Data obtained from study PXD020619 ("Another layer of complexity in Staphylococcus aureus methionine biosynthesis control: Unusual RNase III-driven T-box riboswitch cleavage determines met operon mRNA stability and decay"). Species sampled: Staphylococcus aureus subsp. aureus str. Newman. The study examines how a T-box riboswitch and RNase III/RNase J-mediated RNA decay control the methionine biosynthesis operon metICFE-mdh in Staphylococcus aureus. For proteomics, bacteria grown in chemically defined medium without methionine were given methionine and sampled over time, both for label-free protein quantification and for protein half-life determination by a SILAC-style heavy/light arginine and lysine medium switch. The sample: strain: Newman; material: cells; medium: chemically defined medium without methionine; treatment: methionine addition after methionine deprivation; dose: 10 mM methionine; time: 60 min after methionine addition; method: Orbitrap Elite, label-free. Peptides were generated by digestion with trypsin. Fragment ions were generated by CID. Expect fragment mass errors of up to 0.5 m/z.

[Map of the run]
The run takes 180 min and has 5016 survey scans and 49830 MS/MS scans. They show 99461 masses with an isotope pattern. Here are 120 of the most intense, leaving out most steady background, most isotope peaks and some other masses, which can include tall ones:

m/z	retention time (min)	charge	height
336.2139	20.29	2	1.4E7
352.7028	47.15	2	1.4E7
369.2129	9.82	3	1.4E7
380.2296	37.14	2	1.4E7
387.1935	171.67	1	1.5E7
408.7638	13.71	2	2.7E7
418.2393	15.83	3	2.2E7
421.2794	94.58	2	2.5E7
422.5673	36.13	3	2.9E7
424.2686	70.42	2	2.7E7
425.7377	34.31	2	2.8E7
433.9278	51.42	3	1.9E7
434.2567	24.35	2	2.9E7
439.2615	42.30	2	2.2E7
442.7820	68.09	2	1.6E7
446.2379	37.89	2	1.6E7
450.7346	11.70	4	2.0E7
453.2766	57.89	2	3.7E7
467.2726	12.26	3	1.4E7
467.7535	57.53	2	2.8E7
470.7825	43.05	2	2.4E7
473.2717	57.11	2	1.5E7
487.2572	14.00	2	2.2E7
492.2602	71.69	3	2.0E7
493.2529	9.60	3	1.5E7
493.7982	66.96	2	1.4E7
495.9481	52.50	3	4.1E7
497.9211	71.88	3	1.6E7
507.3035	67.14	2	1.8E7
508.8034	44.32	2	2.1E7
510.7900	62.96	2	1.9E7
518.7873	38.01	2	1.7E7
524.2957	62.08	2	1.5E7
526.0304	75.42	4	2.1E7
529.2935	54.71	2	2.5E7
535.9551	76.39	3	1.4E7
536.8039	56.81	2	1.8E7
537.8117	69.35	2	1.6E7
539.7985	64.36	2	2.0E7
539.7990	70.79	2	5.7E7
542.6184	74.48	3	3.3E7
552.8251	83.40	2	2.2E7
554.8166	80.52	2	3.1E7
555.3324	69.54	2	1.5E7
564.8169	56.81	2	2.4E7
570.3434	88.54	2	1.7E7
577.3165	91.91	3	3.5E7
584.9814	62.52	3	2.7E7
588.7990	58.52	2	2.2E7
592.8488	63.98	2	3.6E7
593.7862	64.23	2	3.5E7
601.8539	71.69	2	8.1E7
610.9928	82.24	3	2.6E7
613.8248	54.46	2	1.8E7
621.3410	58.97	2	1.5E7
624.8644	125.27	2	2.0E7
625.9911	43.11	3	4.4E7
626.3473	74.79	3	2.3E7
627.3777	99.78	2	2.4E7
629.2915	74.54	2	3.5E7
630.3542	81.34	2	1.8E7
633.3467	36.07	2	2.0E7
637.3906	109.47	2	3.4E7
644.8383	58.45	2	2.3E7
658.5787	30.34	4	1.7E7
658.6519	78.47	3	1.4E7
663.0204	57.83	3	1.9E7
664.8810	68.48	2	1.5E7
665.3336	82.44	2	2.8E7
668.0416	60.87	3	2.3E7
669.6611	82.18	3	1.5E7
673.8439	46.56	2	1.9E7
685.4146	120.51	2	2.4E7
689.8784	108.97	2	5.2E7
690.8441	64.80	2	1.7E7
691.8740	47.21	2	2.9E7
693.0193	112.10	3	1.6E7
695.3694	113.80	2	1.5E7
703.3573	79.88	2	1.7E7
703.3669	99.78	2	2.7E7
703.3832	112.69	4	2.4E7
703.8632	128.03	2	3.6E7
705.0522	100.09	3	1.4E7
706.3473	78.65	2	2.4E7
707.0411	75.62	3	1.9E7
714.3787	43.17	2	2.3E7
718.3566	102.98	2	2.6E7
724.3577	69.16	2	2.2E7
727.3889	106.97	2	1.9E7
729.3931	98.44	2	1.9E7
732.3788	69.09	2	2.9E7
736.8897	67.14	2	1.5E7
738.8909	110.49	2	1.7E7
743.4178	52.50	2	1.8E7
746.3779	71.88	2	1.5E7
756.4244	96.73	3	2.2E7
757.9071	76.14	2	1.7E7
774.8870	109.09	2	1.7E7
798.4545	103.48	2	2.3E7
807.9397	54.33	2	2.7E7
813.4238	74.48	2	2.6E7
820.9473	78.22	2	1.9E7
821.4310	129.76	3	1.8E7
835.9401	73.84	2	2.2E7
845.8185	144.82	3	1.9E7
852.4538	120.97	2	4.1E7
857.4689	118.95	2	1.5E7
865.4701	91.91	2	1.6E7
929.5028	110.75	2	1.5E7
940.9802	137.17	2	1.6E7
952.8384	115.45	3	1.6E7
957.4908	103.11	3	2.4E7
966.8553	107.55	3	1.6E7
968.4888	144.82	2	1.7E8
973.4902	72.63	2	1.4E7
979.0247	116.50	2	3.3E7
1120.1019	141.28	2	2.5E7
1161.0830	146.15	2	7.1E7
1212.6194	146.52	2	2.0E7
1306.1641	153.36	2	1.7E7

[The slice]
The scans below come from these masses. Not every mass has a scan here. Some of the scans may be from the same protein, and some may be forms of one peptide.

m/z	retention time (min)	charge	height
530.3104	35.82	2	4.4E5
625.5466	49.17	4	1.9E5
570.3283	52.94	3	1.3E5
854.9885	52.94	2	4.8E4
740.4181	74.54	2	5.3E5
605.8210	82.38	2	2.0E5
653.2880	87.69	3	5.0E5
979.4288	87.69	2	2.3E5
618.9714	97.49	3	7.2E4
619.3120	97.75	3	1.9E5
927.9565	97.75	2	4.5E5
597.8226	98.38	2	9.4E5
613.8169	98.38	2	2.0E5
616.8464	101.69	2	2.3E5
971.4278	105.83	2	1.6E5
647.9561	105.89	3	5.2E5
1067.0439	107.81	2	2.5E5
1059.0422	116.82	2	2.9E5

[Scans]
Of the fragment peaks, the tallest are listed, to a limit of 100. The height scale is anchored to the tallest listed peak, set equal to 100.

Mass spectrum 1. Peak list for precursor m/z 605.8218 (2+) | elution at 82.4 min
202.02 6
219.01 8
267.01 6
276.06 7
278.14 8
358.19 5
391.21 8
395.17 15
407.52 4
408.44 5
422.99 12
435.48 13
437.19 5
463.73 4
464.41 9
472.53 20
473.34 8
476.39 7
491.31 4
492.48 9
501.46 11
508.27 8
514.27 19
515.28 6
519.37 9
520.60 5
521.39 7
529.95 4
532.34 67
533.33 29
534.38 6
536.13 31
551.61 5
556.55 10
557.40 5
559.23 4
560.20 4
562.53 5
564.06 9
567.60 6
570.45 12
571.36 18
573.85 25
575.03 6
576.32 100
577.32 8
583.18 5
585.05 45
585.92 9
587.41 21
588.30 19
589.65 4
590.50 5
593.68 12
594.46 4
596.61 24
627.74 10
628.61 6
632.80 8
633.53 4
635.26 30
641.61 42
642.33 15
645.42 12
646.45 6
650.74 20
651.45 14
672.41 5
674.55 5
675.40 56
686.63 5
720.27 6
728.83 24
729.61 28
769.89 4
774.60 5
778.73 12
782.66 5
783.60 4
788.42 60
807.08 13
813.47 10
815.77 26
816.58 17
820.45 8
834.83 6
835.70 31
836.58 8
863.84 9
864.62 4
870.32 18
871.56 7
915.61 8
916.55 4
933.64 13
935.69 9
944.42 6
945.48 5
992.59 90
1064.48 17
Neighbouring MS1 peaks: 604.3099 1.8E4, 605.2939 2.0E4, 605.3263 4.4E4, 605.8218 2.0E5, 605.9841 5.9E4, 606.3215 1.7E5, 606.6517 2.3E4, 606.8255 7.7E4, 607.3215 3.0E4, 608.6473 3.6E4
Ranked matches: {"AM(ox)GFLVGQIMK": "99%"}
Source protein: Aspartyl/glutamyl-tRNA(Asn/Gln) amidotransferase subunit B (gatB, A6QIC7)
Annotation:
m/z 219.01: b2
m/z 276.06: b3
m/z 278.14: y2
m/z 391.21: y3
m/z 395.17: a4
m/z 422.99: b4
m/z 519.37: y4
m/z 536.13: b5
m/z 559.23: y5-NH3
m/z 570.45: y10++
m/z 576.32: y5
m/z 577.32: y5 13C
m/z 635.26: b6
m/z 675.40: y6
m/z 788.42: y7
m/z 820.45: b8
m/z 992.59: y9
m/z 1064.48: b10

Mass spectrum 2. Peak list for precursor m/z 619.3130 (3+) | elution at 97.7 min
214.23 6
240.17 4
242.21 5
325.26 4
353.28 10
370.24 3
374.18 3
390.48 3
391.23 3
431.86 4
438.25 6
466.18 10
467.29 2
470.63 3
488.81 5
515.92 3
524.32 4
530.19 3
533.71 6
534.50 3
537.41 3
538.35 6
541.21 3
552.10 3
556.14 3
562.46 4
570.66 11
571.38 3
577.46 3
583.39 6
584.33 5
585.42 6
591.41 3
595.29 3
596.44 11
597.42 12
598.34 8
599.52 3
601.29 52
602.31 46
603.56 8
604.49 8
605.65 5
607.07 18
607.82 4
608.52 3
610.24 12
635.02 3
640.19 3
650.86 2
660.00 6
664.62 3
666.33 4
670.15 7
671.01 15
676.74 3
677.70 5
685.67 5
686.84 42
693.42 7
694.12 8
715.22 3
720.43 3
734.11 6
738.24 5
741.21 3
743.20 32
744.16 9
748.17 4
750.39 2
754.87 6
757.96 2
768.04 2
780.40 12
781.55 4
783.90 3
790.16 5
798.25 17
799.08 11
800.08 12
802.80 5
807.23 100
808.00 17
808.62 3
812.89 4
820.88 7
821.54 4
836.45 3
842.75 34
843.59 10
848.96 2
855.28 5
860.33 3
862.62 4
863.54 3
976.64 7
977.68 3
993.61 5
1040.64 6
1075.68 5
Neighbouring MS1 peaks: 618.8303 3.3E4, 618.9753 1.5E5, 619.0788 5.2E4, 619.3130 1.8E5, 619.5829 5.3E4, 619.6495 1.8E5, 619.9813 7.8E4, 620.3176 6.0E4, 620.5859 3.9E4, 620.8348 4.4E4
Ranked matches: {"LTSNWLM(ox)GGVNEYLNK via the M+1 peak": "90%"}
Source protein: Aspartyl/glutamyl-tRNA(Asn/Gln) amidotransferase subunit B (gatB, A6QIC7)
Annotation:
m/z 374.18: y3
m/z 537.41: y4
m/z 570.66: y10++
m/z 666.33: y5
m/z 780.40: y6
m/z 781.55: y6 13C
m/z 798.25: b14++
m/z 993.61: y9

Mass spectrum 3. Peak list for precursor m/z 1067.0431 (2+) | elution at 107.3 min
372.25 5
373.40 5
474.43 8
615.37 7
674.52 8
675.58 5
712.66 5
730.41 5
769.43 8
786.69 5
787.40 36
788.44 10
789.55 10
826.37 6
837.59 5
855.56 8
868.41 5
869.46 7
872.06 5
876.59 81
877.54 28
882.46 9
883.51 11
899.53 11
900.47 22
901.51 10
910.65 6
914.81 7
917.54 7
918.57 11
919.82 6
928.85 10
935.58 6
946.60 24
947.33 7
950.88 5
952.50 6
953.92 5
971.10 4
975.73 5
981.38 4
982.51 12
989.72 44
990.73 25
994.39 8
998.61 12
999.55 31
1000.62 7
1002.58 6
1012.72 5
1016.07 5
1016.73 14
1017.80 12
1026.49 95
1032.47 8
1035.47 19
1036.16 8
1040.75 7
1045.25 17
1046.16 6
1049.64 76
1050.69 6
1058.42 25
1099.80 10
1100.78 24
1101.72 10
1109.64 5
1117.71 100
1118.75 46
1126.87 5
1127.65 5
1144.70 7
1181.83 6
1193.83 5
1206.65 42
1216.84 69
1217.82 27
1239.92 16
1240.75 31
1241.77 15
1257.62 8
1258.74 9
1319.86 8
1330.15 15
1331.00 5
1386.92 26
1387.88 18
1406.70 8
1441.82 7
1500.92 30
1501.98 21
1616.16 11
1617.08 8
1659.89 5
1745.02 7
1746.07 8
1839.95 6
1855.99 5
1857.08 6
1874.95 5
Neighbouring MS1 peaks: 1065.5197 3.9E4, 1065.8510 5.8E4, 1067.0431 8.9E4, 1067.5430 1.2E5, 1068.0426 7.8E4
Ranked matches: {"QIM(ox)EDNGLVQISDEATLLK": "99%"}
Source protein: Aspartyl/glutamyl-tRNA(Asn/Gln) amidotransferase subunit B (gatB, A6QIC7)
Annotation:
m/z 372.25: b3-NH3
m/z 373.40: y3
m/z 474.43: y4
m/z 615.37: b5-H2O
m/z 674.52: y6
m/z 730.41: b6-NH3
m/z 787.40: b7-NH3
m/z 788.44: b7-NH3 13C
m/z 789.55: y7
m/z 876.59: y8
m/z 877.54: y8 13C
m/z 899.53: b8-H2O
m/z 900.47: b8-NH3
m/z 901.51: b8-NH3 13C
m/z 917.54: b8
m/z 946.60: y17++
m/z 989.72: y9
m/z 990.73: y9 13C
m/z 998.61: b9-H2O
m/z 999.55: b9-NH3
m/z 1000.62: b9-NH3 13C
m/z 1016.73: b9
m/z 1058.42: precursor-H2O++
m/z 1099.80: y10-H2O
m/z 1100.78: y10-NH3
m/z 1101.72: y10-NH3 13C
m/z 1117.71: y10
m/z 1118.75: y10 13C
m/z 1144.70: b10
m/z 1216.84: y11
m/z 1217.82: y11 13C
m/z 1240.75: b11-NH3
m/z 1241.77: b11-NH3 13C
m/z 1257.62: b11
m/z 1386.92: y13
m/z 1387.88: y13 13C
m/z 1441.82: b13-H2O
m/z 1500.92: y14
m/z 1501.98: y14 13C
m/z 1616.16: y15
m/z 1617.08: y15 13C
m/z 1659.89: b15
m/z 1745.02: y16
m/z 1746.07: y16 13C
m/z 1855.99: b17-H2O
m/z 1857.08: b17-NH3
m/z 1874.95: y17-NH3

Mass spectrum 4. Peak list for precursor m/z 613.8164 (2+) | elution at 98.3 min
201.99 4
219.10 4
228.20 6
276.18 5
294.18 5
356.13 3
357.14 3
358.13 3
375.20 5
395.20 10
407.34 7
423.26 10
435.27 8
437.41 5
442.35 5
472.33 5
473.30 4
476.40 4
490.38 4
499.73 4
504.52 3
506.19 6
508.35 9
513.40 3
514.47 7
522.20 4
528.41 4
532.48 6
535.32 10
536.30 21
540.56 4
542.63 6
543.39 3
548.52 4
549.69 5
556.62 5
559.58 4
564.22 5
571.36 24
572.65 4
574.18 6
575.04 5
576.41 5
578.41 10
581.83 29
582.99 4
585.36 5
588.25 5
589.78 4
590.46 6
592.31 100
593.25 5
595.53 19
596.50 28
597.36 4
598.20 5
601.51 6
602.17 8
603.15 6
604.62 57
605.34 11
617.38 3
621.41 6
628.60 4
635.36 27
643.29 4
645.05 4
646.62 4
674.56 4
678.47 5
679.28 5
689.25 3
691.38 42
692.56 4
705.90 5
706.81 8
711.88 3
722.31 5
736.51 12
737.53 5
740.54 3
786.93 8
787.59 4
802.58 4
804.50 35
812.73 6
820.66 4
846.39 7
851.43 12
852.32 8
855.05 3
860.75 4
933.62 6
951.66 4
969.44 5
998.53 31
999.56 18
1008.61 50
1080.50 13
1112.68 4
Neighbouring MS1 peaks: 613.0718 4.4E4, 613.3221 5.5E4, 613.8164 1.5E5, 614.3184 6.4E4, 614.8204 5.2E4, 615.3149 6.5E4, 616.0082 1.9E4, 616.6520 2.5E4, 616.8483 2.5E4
Against scan 1, this peptide measures about 15.99 Da heavier. Recurring here: that scan's b2, b4, b5 and b6. Moved by the same mass: scan 1's b10 to 1080.50, y2 to 294.18, y3 to 407.34, y4 to 535.32, y5 to 592.31.
Ranked matches: {"AM(ox)GFLVGQIM(ox)K": "99%"}
Source protein: Aspartyl/glutamyl-tRNA(Asn/Gln) amidotransferase subunit B (gatB, A6QIC7)
Annotation:
m/z 219.10: b2
m/z 294.18: y2
m/z 395.20: a4
m/z 407.34: y3
m/z 423.26: b4
m/z 535.32: y4
m/z 536.30: b5
m/z 578.41: y10++
m/z 592.31: y5
m/z 593.25: y5 13C
m/z 604.62: precursor-H2O++
m/z 617.38: b6-H2O
m/z 635.36: b6
m/z 691.38: y6
m/z 692.56: y6 13C
m/z 804.50: y7
m/z 1008.61: y9
m/z 1080.50: b10

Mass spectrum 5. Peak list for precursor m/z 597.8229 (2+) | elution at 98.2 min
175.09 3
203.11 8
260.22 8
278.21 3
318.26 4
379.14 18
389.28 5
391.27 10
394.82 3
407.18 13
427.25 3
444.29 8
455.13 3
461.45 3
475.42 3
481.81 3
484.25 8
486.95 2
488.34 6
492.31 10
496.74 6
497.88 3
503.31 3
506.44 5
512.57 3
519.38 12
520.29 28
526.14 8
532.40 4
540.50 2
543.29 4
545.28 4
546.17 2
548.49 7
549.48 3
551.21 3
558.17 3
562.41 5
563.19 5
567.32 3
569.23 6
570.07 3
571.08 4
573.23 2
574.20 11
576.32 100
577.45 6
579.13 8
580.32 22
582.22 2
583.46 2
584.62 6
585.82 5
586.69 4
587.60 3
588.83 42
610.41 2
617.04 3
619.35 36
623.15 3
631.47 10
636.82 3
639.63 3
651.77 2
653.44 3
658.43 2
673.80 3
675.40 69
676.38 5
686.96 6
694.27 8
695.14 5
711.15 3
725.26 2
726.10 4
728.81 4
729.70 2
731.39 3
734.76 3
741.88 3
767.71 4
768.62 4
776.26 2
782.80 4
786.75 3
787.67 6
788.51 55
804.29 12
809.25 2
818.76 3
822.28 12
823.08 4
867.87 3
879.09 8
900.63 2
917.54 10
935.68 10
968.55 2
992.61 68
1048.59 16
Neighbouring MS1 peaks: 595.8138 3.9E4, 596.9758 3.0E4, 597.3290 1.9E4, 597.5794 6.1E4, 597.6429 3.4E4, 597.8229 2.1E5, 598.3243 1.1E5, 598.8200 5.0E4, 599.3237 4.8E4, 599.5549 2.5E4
Against scan 1, this peptide measures about 16.00 Da lighter. Recurring here: scan 1's y2, y3, y4, y5, y6, y7 and y9. Moved by the same mass: scan 1's b2 to 203.11, b4 to 407.18, b5 to 520.29, b6 to 619.35, b8 to 804.29.
Ranked matches: {"AMGFLVGQIMK": "99%"}
Source protein: Aspartyl/glutamyl-tRNA(Asn/Gln) amidotransferase subunit B (gatB, A6QIC7)
Annotation:
m/z 175.09: a2
m/z 203.11: b2
m/z 260.22: b3 or y2-H2O
m/z 278.21: y2
m/z 379.14: a4
m/z 389.28: b4-H2O
m/z 391.27: y3
m/z 407.18: b4
m/z 492.31: a5
m/z 519.38: y4
m/z 520.29: b5
m/z 576.32: y5
m/z 577.45: y5 13C
m/z 588.83: precursor-H2O++
m/z 619.35: b6
m/z 675.40: y6
m/z 788.51: y7
m/z 804.29: b8
m/z 917.54: b9
m/z 935.68: y8
m/z 992.61: y9
m/z 1048.59: b10

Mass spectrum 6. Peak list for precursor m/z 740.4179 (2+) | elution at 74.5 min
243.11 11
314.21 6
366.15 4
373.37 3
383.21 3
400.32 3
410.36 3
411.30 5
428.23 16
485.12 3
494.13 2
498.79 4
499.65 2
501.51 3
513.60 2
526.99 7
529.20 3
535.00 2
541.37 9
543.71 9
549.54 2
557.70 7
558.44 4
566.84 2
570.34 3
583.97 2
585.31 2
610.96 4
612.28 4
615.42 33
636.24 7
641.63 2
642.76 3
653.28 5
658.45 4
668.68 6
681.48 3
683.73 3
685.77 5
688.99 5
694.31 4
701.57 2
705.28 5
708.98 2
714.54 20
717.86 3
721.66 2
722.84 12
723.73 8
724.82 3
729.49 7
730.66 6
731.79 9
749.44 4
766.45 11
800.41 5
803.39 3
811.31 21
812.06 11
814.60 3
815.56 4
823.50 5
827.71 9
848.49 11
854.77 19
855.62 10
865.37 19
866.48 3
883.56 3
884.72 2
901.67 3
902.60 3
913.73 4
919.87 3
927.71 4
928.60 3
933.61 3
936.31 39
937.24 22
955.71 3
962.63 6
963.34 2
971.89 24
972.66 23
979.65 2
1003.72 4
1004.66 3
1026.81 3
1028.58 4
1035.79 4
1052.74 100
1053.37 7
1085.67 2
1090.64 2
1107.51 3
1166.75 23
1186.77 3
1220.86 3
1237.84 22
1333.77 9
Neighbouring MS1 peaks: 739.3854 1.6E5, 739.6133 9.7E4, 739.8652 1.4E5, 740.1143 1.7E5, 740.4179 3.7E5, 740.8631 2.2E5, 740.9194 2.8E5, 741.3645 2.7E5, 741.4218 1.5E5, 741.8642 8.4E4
Ranked matches: {"(cam)-GQANPQLVNQLLK": "75%"}
Source protein: Aspartyl/glutamyl-tRNA(Asn/Gln) amidotransferase subunit B (gatB, A6QIC7), if the peptide is right
Annotation:
m/z 243.11: b2
m/z 314.21: b3
m/z 373.37: y3
m/z 400.32: a4
m/z 411.30: b4-NH3
m/z 428.23: b4
m/z 501.51: y4
m/z 615.42: y5
m/z 636.24: b6-NH3
m/z 653.28: b6
m/z 714.54: y6
m/z 731.79: precursor-H2O++
m/z 749.44: b7-NH3
m/z 766.45: b7
m/z 827.71: y7
m/z 848.49: b8-NH3
m/z 865.37: b8
m/z 866.48: b8 13C
m/z 955.71: y8
m/z 979.65: b9
m/z 1052.74: y9
m/z 1090.64: b10-NH3
m/z 1166.75: y10
m/z 1237.84: y11
m/z 1333.77: b12

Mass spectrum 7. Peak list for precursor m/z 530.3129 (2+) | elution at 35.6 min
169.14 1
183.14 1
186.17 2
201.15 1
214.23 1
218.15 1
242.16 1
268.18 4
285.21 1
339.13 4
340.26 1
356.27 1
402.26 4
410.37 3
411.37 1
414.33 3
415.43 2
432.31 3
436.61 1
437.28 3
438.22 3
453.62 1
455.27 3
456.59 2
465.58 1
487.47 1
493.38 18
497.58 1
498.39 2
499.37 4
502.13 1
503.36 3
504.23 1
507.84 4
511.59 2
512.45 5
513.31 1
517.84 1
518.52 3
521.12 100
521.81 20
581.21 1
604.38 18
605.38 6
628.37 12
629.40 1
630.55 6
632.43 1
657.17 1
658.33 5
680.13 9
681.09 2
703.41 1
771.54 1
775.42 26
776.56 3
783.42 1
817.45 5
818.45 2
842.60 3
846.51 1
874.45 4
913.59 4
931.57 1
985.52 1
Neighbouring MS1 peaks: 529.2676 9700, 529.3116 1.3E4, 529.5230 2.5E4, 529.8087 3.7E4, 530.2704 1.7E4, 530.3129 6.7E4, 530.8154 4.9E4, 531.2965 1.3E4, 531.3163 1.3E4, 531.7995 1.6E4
Ranked matches: {"(cam)-KVFPELAAK": "45%", "K(cam)VFPELAAK": "45%"}
The peaks do not settle the modification site.
Source protein: Aspartyl/glutamyl-tRNA(Asn/Gln) amidotransferase subunit B (gatB, A6QIC7)
Annotation, taking the likeliest candidate:
m/z 268.18: b2-NH3
m/z 402.26: y4
m/z 414.33: b3-H2O
m/z 432.31: b3
m/z 521.12: precursor-H2O++
m/z 628.37: y6
m/z 629.40: y6 13C
m/z 658.33: b5
m/z 775.42: y7
m/z 776.56: y7 13C
m/z 842.60: b7
m/z 874.45: y8
m/z 913.59: b8

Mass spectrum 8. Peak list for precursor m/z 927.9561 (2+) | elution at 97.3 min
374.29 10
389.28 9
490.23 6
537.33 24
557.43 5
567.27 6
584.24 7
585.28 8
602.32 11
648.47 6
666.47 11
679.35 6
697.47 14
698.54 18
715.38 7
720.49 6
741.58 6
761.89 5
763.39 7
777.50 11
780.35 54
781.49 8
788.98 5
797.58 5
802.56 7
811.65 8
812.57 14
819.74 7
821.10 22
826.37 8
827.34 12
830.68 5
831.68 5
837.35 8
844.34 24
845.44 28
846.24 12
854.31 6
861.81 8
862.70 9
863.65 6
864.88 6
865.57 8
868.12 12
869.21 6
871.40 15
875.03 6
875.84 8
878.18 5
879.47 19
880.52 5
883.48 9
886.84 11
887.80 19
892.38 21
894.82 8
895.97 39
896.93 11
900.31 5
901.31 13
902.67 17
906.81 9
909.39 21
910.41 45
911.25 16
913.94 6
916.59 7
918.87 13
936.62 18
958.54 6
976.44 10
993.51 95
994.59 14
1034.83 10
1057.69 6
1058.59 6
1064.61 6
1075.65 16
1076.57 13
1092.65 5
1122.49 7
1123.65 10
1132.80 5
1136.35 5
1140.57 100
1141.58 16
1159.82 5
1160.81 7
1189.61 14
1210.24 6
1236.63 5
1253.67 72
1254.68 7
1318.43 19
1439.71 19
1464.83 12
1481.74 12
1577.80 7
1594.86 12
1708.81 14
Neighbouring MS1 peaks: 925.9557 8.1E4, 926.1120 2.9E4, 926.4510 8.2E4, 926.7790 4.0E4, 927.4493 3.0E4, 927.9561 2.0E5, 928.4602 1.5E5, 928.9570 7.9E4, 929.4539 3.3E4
Ranked matches: {"LTSNWLM(ox)GGVNEYLNK": "99%"}
Source protein: Aspartyl/glutamyl-tRNA(Asn/Gln) amidotransferase subunit B (gatB, A6QIC7)
Annotation:
m/z 374.29: y3
m/z 537.33: y4
m/z 584.24: b5-H2O
m/z 585.28: b5-NH3
m/z 602.32: b5
m/z 666.47: y5
m/z 697.47: b6-H2O
m/z 715.38: b6
m/z 720.49: y12++
m/z 763.39: y6-NH3
m/z 777.50: y13++
m/z 780.35: y6
m/z 781.49: y6 13C
m/z 821.10: y14++
m/z 844.34: b7-H2O
m/z 845.44: b7-NH3
m/z 846.24: b7-NH3 13C
m/z 871.40: y15++
m/z 879.47: y7
m/z 880.52: y7 13C
m/z 918.87: precursor-H2O++
m/z 936.62: y8
m/z 958.54: b9-H2O
m/z 976.44: b9
m/z 993.51: y9
m/z 994.59: y9 13C
m/z 1058.59: b10-NH3
m/z 1075.65: b10
m/z 1076.57: b10 13C
m/z 1122.49: y10-H2O
m/z 1140.57: y10
m/z 1141.58: y10 13C
m/z 1189.61: b11
m/z 1236.63: y11-NH3
m/z 1253.67: y11
m/z 1254.68: y11 13C
m/z 1439.71: y12
m/z 1481.74: b13
m/z 1577.80: b14-NH3
m/z 1594.86: b14
m/z 1708.81: b15

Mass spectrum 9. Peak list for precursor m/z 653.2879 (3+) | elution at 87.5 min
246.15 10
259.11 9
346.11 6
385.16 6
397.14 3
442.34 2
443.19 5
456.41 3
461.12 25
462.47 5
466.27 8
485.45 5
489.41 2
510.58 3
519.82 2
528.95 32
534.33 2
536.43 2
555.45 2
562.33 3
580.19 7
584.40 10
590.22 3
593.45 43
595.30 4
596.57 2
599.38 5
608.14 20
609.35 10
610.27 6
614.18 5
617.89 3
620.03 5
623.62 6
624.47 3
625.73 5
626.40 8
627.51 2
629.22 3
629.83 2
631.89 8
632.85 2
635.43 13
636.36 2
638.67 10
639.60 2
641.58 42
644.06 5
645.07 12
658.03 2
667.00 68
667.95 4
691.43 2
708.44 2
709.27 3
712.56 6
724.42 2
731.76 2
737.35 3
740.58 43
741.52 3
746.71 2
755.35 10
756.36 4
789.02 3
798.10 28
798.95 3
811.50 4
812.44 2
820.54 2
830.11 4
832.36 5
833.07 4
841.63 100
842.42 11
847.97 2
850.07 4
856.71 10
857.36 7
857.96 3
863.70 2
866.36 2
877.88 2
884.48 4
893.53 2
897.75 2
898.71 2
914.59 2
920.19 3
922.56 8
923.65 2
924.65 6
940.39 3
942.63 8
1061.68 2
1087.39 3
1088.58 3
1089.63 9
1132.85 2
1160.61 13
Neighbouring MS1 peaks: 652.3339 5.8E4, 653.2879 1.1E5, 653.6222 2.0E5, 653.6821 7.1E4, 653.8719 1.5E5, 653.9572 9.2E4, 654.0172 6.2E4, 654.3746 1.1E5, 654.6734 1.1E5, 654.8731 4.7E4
Ranked matches: {"EM(ox)SDFFESTIEHGADVK": "99%"}
Source protein: Aspartyl/glutamyl-tRNA(Asn/Gln) amidotransferase subunit B (gatB, A6QIC7)
Annotation:
m/z 246.15: y2
m/z 259.11: b2-H2O
m/z 346.11: b3-H2O
m/z 461.12: b4-H2O
m/z 485.45: y9++
m/z 528.95: y10++
m/z 584.40: y11-H2O++
m/z 593.45: y11++
m/z 608.14: b5-H2O
m/z 667.00: y12++ or b11++
m/z 737.35: y7-H2O
m/z 740.58: y13++
m/z 755.35: y7
m/z 756.36: y7 13C
m/z 798.10: y14++
m/z 841.63: y15++
m/z 856.71: b15++

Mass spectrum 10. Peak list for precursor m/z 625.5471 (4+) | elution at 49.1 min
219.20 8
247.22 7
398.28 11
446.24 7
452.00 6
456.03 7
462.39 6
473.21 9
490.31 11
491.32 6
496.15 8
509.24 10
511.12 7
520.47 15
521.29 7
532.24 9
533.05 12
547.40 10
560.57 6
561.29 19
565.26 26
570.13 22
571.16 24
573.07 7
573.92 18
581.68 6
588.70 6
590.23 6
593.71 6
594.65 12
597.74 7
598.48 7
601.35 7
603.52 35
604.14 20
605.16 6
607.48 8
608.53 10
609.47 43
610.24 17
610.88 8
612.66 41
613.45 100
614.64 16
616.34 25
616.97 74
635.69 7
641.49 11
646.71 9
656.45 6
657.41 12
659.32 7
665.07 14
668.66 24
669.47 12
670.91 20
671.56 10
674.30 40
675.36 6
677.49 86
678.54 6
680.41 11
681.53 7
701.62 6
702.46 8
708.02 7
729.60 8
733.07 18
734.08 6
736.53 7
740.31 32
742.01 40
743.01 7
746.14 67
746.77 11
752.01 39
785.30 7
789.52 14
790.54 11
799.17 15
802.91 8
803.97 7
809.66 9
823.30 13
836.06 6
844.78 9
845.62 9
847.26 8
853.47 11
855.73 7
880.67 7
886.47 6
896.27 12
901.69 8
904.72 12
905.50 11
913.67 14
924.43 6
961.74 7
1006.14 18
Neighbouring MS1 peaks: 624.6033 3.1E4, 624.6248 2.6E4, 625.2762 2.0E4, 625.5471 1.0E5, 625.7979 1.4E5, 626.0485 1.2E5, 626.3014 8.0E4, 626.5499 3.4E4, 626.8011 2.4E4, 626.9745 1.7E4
Ranked matches: {"FVNEALDNNEQSVEDYKN(deam)GKGK": "75%"}
Source protein: Aspartyl/glutamyl-tRNA(Asn/Gln) amidotransferase subunit B (gatB, A6QIC7), if the peptide is right
Annotation:
m/z 219.20: a2
m/z 247.22: b2
m/z 398.28: y7++
m/z 473.21: b4-NH3
m/z 490.31: b4
m/z 520.47: y9++
m/z 561.29: b5
m/z 571.16: y15+++
m/z 609.47: y16+++
m/z 613.45: y11++
m/z 657.41: b6-NH3
m/z 670.91: y18+++
m/z 674.30: b6
m/z 675.36: b6 13C
m/z 677.49: y12++
m/z 742.01: y13++
m/z 752.01: y20+++
m/z 789.52: b7
m/z 799.17: y14++
m/z 913.67: y16++

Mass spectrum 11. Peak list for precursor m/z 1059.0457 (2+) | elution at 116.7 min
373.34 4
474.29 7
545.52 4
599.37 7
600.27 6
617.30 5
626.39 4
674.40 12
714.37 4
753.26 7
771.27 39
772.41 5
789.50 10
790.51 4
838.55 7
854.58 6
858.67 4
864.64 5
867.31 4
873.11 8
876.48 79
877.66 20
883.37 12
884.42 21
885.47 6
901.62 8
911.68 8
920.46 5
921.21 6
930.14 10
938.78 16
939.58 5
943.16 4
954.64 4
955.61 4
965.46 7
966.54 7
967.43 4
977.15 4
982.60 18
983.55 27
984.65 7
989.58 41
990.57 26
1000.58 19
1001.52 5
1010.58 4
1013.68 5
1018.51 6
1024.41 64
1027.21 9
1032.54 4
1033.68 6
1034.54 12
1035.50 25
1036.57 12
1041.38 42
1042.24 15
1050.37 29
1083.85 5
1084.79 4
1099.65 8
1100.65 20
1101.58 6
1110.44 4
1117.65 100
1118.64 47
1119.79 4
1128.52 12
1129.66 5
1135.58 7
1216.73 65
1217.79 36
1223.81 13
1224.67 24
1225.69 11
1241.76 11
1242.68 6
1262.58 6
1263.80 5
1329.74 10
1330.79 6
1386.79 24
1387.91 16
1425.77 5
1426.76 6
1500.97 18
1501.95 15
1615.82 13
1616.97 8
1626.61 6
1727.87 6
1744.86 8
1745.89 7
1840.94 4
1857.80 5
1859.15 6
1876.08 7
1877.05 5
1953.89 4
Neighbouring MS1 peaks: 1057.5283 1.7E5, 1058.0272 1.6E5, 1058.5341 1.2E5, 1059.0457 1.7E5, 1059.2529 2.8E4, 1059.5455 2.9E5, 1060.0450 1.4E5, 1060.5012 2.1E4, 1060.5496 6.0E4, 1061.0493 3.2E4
Relative to scan 3, the neutral mass is about 15.99 Da lighter. Recurring here: scan 3's y7, y8, y9, y10, y11, y13, y14 and y15. Moved by the same mass, divided by the ion's charge: that scan's b9 to 1000.58, b10 to 1128.52, b11 to 1241.76, y17++ to 938.78.
Ranked matches: {"QIMEDNGLVQISDEATLLK": "99%"}
Source protein: Aspartyl/glutamyl-tRNA(Asn/Gln) amidotransferase subunit B (gatB, A6QIC7)
Annotation:
m/z 373.34: y3
m/z 545.52: y5
m/z 599.37: b5-H2O
m/z 617.30: b5
m/z 674.40: y6
m/z 714.37: b6-NH3
m/z 771.27: b7-NH3
m/z 789.50: y7
m/z 790.51: y7 13C
m/z 873.11: y16++
m/z 876.48: y8
m/z 877.66: y8 13C
m/z 883.37: b8-H2O
m/z 884.42: b8-NH3
m/z 885.47: b8-NH3 13C
m/z 938.78: y17++
m/z 982.60: b9-H2O
m/z 983.55: b9-NH3
m/z 984.65: b9-NH3 13C
m/z 989.58: y9
m/z 990.57: y9 13C
m/z 1000.58: b9
m/z 1001.52: b9 13C
m/z 1050.37: precursor-H2O++
m/z 1099.65: y10-H2O
m/z 1100.65: y10-NH3
m/z 1101.58: y10-NH3 13C
m/z 1117.65: y10
m/z 1118.64: y10 13C
m/z 1128.52: b10
m/z 1129.66: b10 13C
m/z 1216.73: y11
m/z 1217.79: y11 13C
m/z 1224.67: b11-NH3
m/z 1225.69: b11-NH3 13C
m/z 1241.76: b11
m/z 1242.68: b11 13C
m/z 1329.74: y12
m/z 1330.79: y12 13C
m/z 1386.79: y13
m/z 1387.91: y13 13C
m/z 1425.77: b13-H2O
m/z 1426.76: b13-NH3
m/z 1500.97: y14
m/z 1501.95: y14 13C
m/z 1615.82: y15
m/z 1616.97: y15 13C
m/z 1840.94: b17-NH3
m/z 1876.08: y17
m/z 1877.05: y17 13C
m/z 1953.89: b18-NH3

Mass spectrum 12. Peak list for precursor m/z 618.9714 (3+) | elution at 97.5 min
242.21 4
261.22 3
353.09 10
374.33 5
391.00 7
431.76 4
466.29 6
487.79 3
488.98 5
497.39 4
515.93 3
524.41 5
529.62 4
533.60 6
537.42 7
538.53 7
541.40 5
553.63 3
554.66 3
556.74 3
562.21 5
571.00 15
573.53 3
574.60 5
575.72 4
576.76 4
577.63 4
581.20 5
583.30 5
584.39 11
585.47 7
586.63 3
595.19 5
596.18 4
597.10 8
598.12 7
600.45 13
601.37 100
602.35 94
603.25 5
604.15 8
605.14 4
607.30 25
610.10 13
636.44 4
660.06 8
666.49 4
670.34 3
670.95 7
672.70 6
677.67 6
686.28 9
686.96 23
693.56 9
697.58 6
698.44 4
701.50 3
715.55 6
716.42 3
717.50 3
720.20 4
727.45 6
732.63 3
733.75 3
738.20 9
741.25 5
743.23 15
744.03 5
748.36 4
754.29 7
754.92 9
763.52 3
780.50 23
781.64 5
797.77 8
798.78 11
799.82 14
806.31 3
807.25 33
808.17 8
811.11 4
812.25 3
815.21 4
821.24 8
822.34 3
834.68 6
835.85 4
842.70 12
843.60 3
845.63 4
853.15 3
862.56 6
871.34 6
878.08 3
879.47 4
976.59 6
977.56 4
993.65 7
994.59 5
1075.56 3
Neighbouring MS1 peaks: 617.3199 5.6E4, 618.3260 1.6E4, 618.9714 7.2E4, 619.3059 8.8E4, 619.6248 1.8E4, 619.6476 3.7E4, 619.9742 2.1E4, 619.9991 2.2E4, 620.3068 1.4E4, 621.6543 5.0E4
Same neutral mass as scan 8, in a different charge state and at about the same time. Shared peaks include that scan's b10, y3, y4, y5, y6, y7, y9 and y14++.
Ranked matches: {"LTSNWLM(ox)GGVNEYLNK": "99%"}
Source protein: Aspartyl/glutamyl-tRNA(Asn/Gln) amidotransferase subunit B (gatB, A6QIC7)
Annotation:
m/z 261.22: y2
m/z 374.33: y3
m/z 537.42: y4
m/z 571.00: y10++
m/z 584.39: b5-H2O
m/z 666.49: y5
m/z 780.50: y6
m/z 781.64: y6 13C
m/z 821.24: y14++
m/z 879.47: y7
m/z 993.65: y9
m/z 994.59: y9 13C
m/z 1075.56: b10

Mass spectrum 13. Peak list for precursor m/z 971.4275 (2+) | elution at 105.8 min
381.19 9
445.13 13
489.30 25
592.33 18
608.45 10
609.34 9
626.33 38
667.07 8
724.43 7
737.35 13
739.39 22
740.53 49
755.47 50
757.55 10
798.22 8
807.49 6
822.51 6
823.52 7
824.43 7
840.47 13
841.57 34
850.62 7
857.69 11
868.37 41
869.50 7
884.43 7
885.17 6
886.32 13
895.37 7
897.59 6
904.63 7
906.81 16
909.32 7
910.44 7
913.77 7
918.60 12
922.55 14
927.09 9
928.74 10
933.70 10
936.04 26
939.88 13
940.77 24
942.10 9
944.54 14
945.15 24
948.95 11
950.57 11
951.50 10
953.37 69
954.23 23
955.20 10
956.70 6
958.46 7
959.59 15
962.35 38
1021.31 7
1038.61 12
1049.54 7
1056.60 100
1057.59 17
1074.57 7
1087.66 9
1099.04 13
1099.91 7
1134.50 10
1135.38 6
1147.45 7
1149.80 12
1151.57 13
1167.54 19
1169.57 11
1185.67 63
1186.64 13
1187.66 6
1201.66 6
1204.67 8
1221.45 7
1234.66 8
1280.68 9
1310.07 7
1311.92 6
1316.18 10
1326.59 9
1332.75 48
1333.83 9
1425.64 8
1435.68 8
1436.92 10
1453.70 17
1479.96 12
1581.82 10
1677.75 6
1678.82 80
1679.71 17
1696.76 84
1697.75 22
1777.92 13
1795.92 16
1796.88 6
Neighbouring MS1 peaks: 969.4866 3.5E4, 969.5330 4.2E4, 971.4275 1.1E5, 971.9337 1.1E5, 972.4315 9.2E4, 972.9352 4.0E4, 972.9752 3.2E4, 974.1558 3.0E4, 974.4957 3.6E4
Compared with scan 9, this peptide measures about 16.00 Da lighter. Recurring here: scan 9's y7, y13++, y14++ and y15++.
Ranked matches: {"EMSDFFESTIEHGADVK": "99%"}
Source protein: Aspartyl/glutamyl-tRNA(Asn/Gln) amidotransferase subunit B (gatB, A6QIC7)
Annotation:
m/z 445.13: b4-H2O
m/z 489.30: y5
m/z 592.33: b5-H2O
m/z 608.45: y6-H2O
m/z 626.33: y6
m/z 667.07: y12++
m/z 737.35: y7-H2O
m/z 739.39: b6-H2O
m/z 740.53: y13++
m/z 755.47: y7
m/z 798.22: y14++
m/z 841.57: y15++
m/z 850.62: y8-H2O
m/z 868.37: b7-H2O or y8
m/z 886.32: b7
m/z 962.35: precursor-H2O++
m/z 1038.61: y10-H2O
m/z 1056.60: y10
m/z 1057.59: y10 13C
m/z 1074.57: b9
m/z 1169.57: b10-H2O
m/z 1185.67: y11
m/z 1186.64: y11 13C
m/z 1332.75: y12
m/z 1333.83: y12 13C
m/z 1425.64: a12
m/z 1435.68: b12-H2O
m/z 1453.70: b12
m/z 1581.82: b14
m/z 1678.82: b15-H2O
m/z 1679.71: b15-H2O 13C
m/z 1696.76: b15
m/z 1697.75: b15 13C
m/z 1795.92: b16
m/z 1796.88: b16 13C

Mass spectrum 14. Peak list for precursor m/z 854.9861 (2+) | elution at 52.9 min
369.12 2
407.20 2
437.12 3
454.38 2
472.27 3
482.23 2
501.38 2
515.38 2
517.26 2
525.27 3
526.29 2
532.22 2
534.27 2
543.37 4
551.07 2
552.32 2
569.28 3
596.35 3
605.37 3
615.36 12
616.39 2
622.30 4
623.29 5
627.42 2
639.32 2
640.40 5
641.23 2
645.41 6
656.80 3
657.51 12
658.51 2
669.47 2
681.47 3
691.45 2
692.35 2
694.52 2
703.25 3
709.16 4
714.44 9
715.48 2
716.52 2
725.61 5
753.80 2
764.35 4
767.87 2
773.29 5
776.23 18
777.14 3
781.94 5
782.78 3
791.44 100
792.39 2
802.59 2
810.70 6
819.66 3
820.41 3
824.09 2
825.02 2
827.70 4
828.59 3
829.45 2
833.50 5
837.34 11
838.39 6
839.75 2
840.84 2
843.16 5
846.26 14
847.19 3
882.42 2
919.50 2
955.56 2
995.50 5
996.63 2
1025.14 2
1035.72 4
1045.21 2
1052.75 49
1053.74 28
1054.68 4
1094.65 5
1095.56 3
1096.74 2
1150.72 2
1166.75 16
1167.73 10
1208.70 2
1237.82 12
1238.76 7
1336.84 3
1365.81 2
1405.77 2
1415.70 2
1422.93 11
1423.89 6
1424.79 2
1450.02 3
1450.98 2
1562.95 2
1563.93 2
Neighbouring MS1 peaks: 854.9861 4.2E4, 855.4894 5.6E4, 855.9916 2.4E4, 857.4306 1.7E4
Ranked matches: {"ASKGQANPQLVNQLLK": "99%"}
Source protein: Aspartyl/glutamyl-tRNA(Asn/Gln) amidotransferase subunit B (gatB, A6QIC7)
Annotation:
m/z 472.27: b5
m/z 501.38: y4
m/z 525.27: b6-H2O
m/z 543.37: b6
m/z 615.36: y5
m/z 616.39: y5 13C
m/z 640.40: b7-NH3
m/z 641.23: b7-NH3 13C
m/z 657.51: b7
m/z 658.51: b7 13C
m/z 714.44: y6
m/z 715.48: y6 13C
m/z 776.23: y14++
m/z 819.66: y15++
m/z 827.70: y7
m/z 846.26: precursor-H2O++
m/z 995.50: b10
m/z 996.63: b10 13C
m/z 1035.72: y9-NH3
m/z 1052.75: y9
m/z 1053.74: y9 13C
m/z 1094.65: b11
m/z 1095.56: b11 13C
m/z 1166.75: y10
m/z 1167.73: y10 13C
m/z 1208.70: b12
m/z 1237.82: y11
m/z 1238.76: y11 13C
m/z 1336.84: b13
m/z 1405.77: y13-NH3
m/z 1422.93: y13
m/z 1423.89: y13 13C
m/z 1562.95: b15
m/z 1563.93: b15 13C

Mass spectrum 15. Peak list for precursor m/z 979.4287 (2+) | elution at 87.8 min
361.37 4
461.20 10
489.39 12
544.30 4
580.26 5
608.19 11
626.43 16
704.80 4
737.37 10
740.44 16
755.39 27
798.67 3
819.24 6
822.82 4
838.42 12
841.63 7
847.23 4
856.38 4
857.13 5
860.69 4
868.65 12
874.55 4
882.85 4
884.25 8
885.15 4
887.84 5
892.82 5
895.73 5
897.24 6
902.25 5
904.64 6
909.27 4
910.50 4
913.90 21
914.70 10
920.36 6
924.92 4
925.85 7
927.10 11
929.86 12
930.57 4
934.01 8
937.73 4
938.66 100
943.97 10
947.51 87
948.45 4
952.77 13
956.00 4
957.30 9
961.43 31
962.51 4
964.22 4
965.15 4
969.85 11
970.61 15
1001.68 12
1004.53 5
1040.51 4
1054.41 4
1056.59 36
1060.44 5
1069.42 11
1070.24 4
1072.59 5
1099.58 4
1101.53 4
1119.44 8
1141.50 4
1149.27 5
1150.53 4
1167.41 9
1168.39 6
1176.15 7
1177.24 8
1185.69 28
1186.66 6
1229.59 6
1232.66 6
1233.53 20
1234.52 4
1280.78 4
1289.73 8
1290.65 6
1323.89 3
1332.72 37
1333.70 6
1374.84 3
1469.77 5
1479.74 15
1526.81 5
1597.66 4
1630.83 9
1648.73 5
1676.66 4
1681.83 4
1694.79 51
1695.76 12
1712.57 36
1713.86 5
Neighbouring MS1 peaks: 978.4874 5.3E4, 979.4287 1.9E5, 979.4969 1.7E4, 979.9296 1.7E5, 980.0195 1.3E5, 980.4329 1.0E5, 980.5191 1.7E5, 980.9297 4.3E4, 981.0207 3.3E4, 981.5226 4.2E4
Compared with scan 13, this peptide measures about 16.00 Da heavier. Shared peaks include that scan's y5, y10, y11, y12, y13++ and y15++. Moved by the same mass: scan 13's b12 to 1469.77, b14 to 1597.66, b15 to 1712.57.
Ranked matches: {"EM(ox)SDFFESTIEHGADVK": "99%"}
Source protein: Aspartyl/glutamyl-tRNA(Asn/Gln) amidotransferase subunit B (gatB, A6QIC7)
Annotation:
m/z 361.37: y3
m/z 461.20: b4-H2O
m/z 489.39: y5
m/z 608.19: b5-H2O
m/z 626.43: y6 or b5
m/z 737.37: y7-H2O
m/z 740.44: y13++
m/z 755.39: y7 or b6-H2O
m/z 841.63: y15++
m/z 868.65: y8
m/z 874.55: a7
m/z 969.85: y9
m/z 970.61: precursor-H2O++
m/z 1056.59: y10
m/z 1072.59: b9-H2O
m/z 1185.69: y11
m/z 1186.66: y11 13C
m/z 1332.72: y12
m/z 1333.70: y12 13C
m/z 1469.77: b12
m/z 1479.74: y13
m/z 1526.81: b13
m/z 1597.66: b14
m/z 1681.83: y15
m/z 1694.79: b15-H2O
m/z 1695.76: b15-H2O 13C
m/z 1712.57: b15

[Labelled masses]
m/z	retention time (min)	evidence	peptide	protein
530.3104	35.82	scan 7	(cam)-KVFPELAAK (site uncertain)	gatB
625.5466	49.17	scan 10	FVNEALDNNEQSVEDYKN(deam)GKGK (uncertain)	gatB, if the peptide is right
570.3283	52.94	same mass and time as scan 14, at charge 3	ASKGQANPQLVNQLLK	gatB
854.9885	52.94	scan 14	ASKGQANPQLVNQLLK	gatB
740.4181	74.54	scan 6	(cam)-GQANPQLVNQLLK (uncertain)	gatB, if the peptide is right
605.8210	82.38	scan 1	AM(ox)GFLVGQIMK	gatB
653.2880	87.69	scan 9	EM(ox)SDFFESTIEHGADVK	gatB
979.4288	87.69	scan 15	EM(ox)SDFFESTIEHGADVK	gatB
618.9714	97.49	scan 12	LTSNWLM(ox)GGVNEYLNK	gatB
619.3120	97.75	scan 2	LTSNWLM(ox)GGVNEYLNK via the M+1 peak	gatB
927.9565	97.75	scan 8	LTSNWLM(ox)GGVNEYLNK	gatB
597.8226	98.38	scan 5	AMGFLVGQIMK	gatB
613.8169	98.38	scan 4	AM(ox)GFLVGQIM(ox)K	gatB
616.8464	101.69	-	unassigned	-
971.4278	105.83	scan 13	EMSDFFESTIEHGADVK	gatB
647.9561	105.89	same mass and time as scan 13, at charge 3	EMSDFFESTIEHGADVK	gatB
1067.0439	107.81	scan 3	QIM(ox)EDNGLVQISDEATLLK	gatB
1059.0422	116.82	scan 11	QIMEDNGLVQISDEATLLK	gatB

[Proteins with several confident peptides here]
- Scans 1, 2, 3, 4, 5, 7, 8, 9, 11, 12, 13, 14 and 15: 6 peptides of Aspartyl/glutamyl-tRNA(Asn/Gln) amidotransferase subunit B (gatB, A6QIC7). These scans cover residues 322-354, 388-396, 402-420 and 443-469 of its 475 residues. Scans 6 and 10 may belong here too.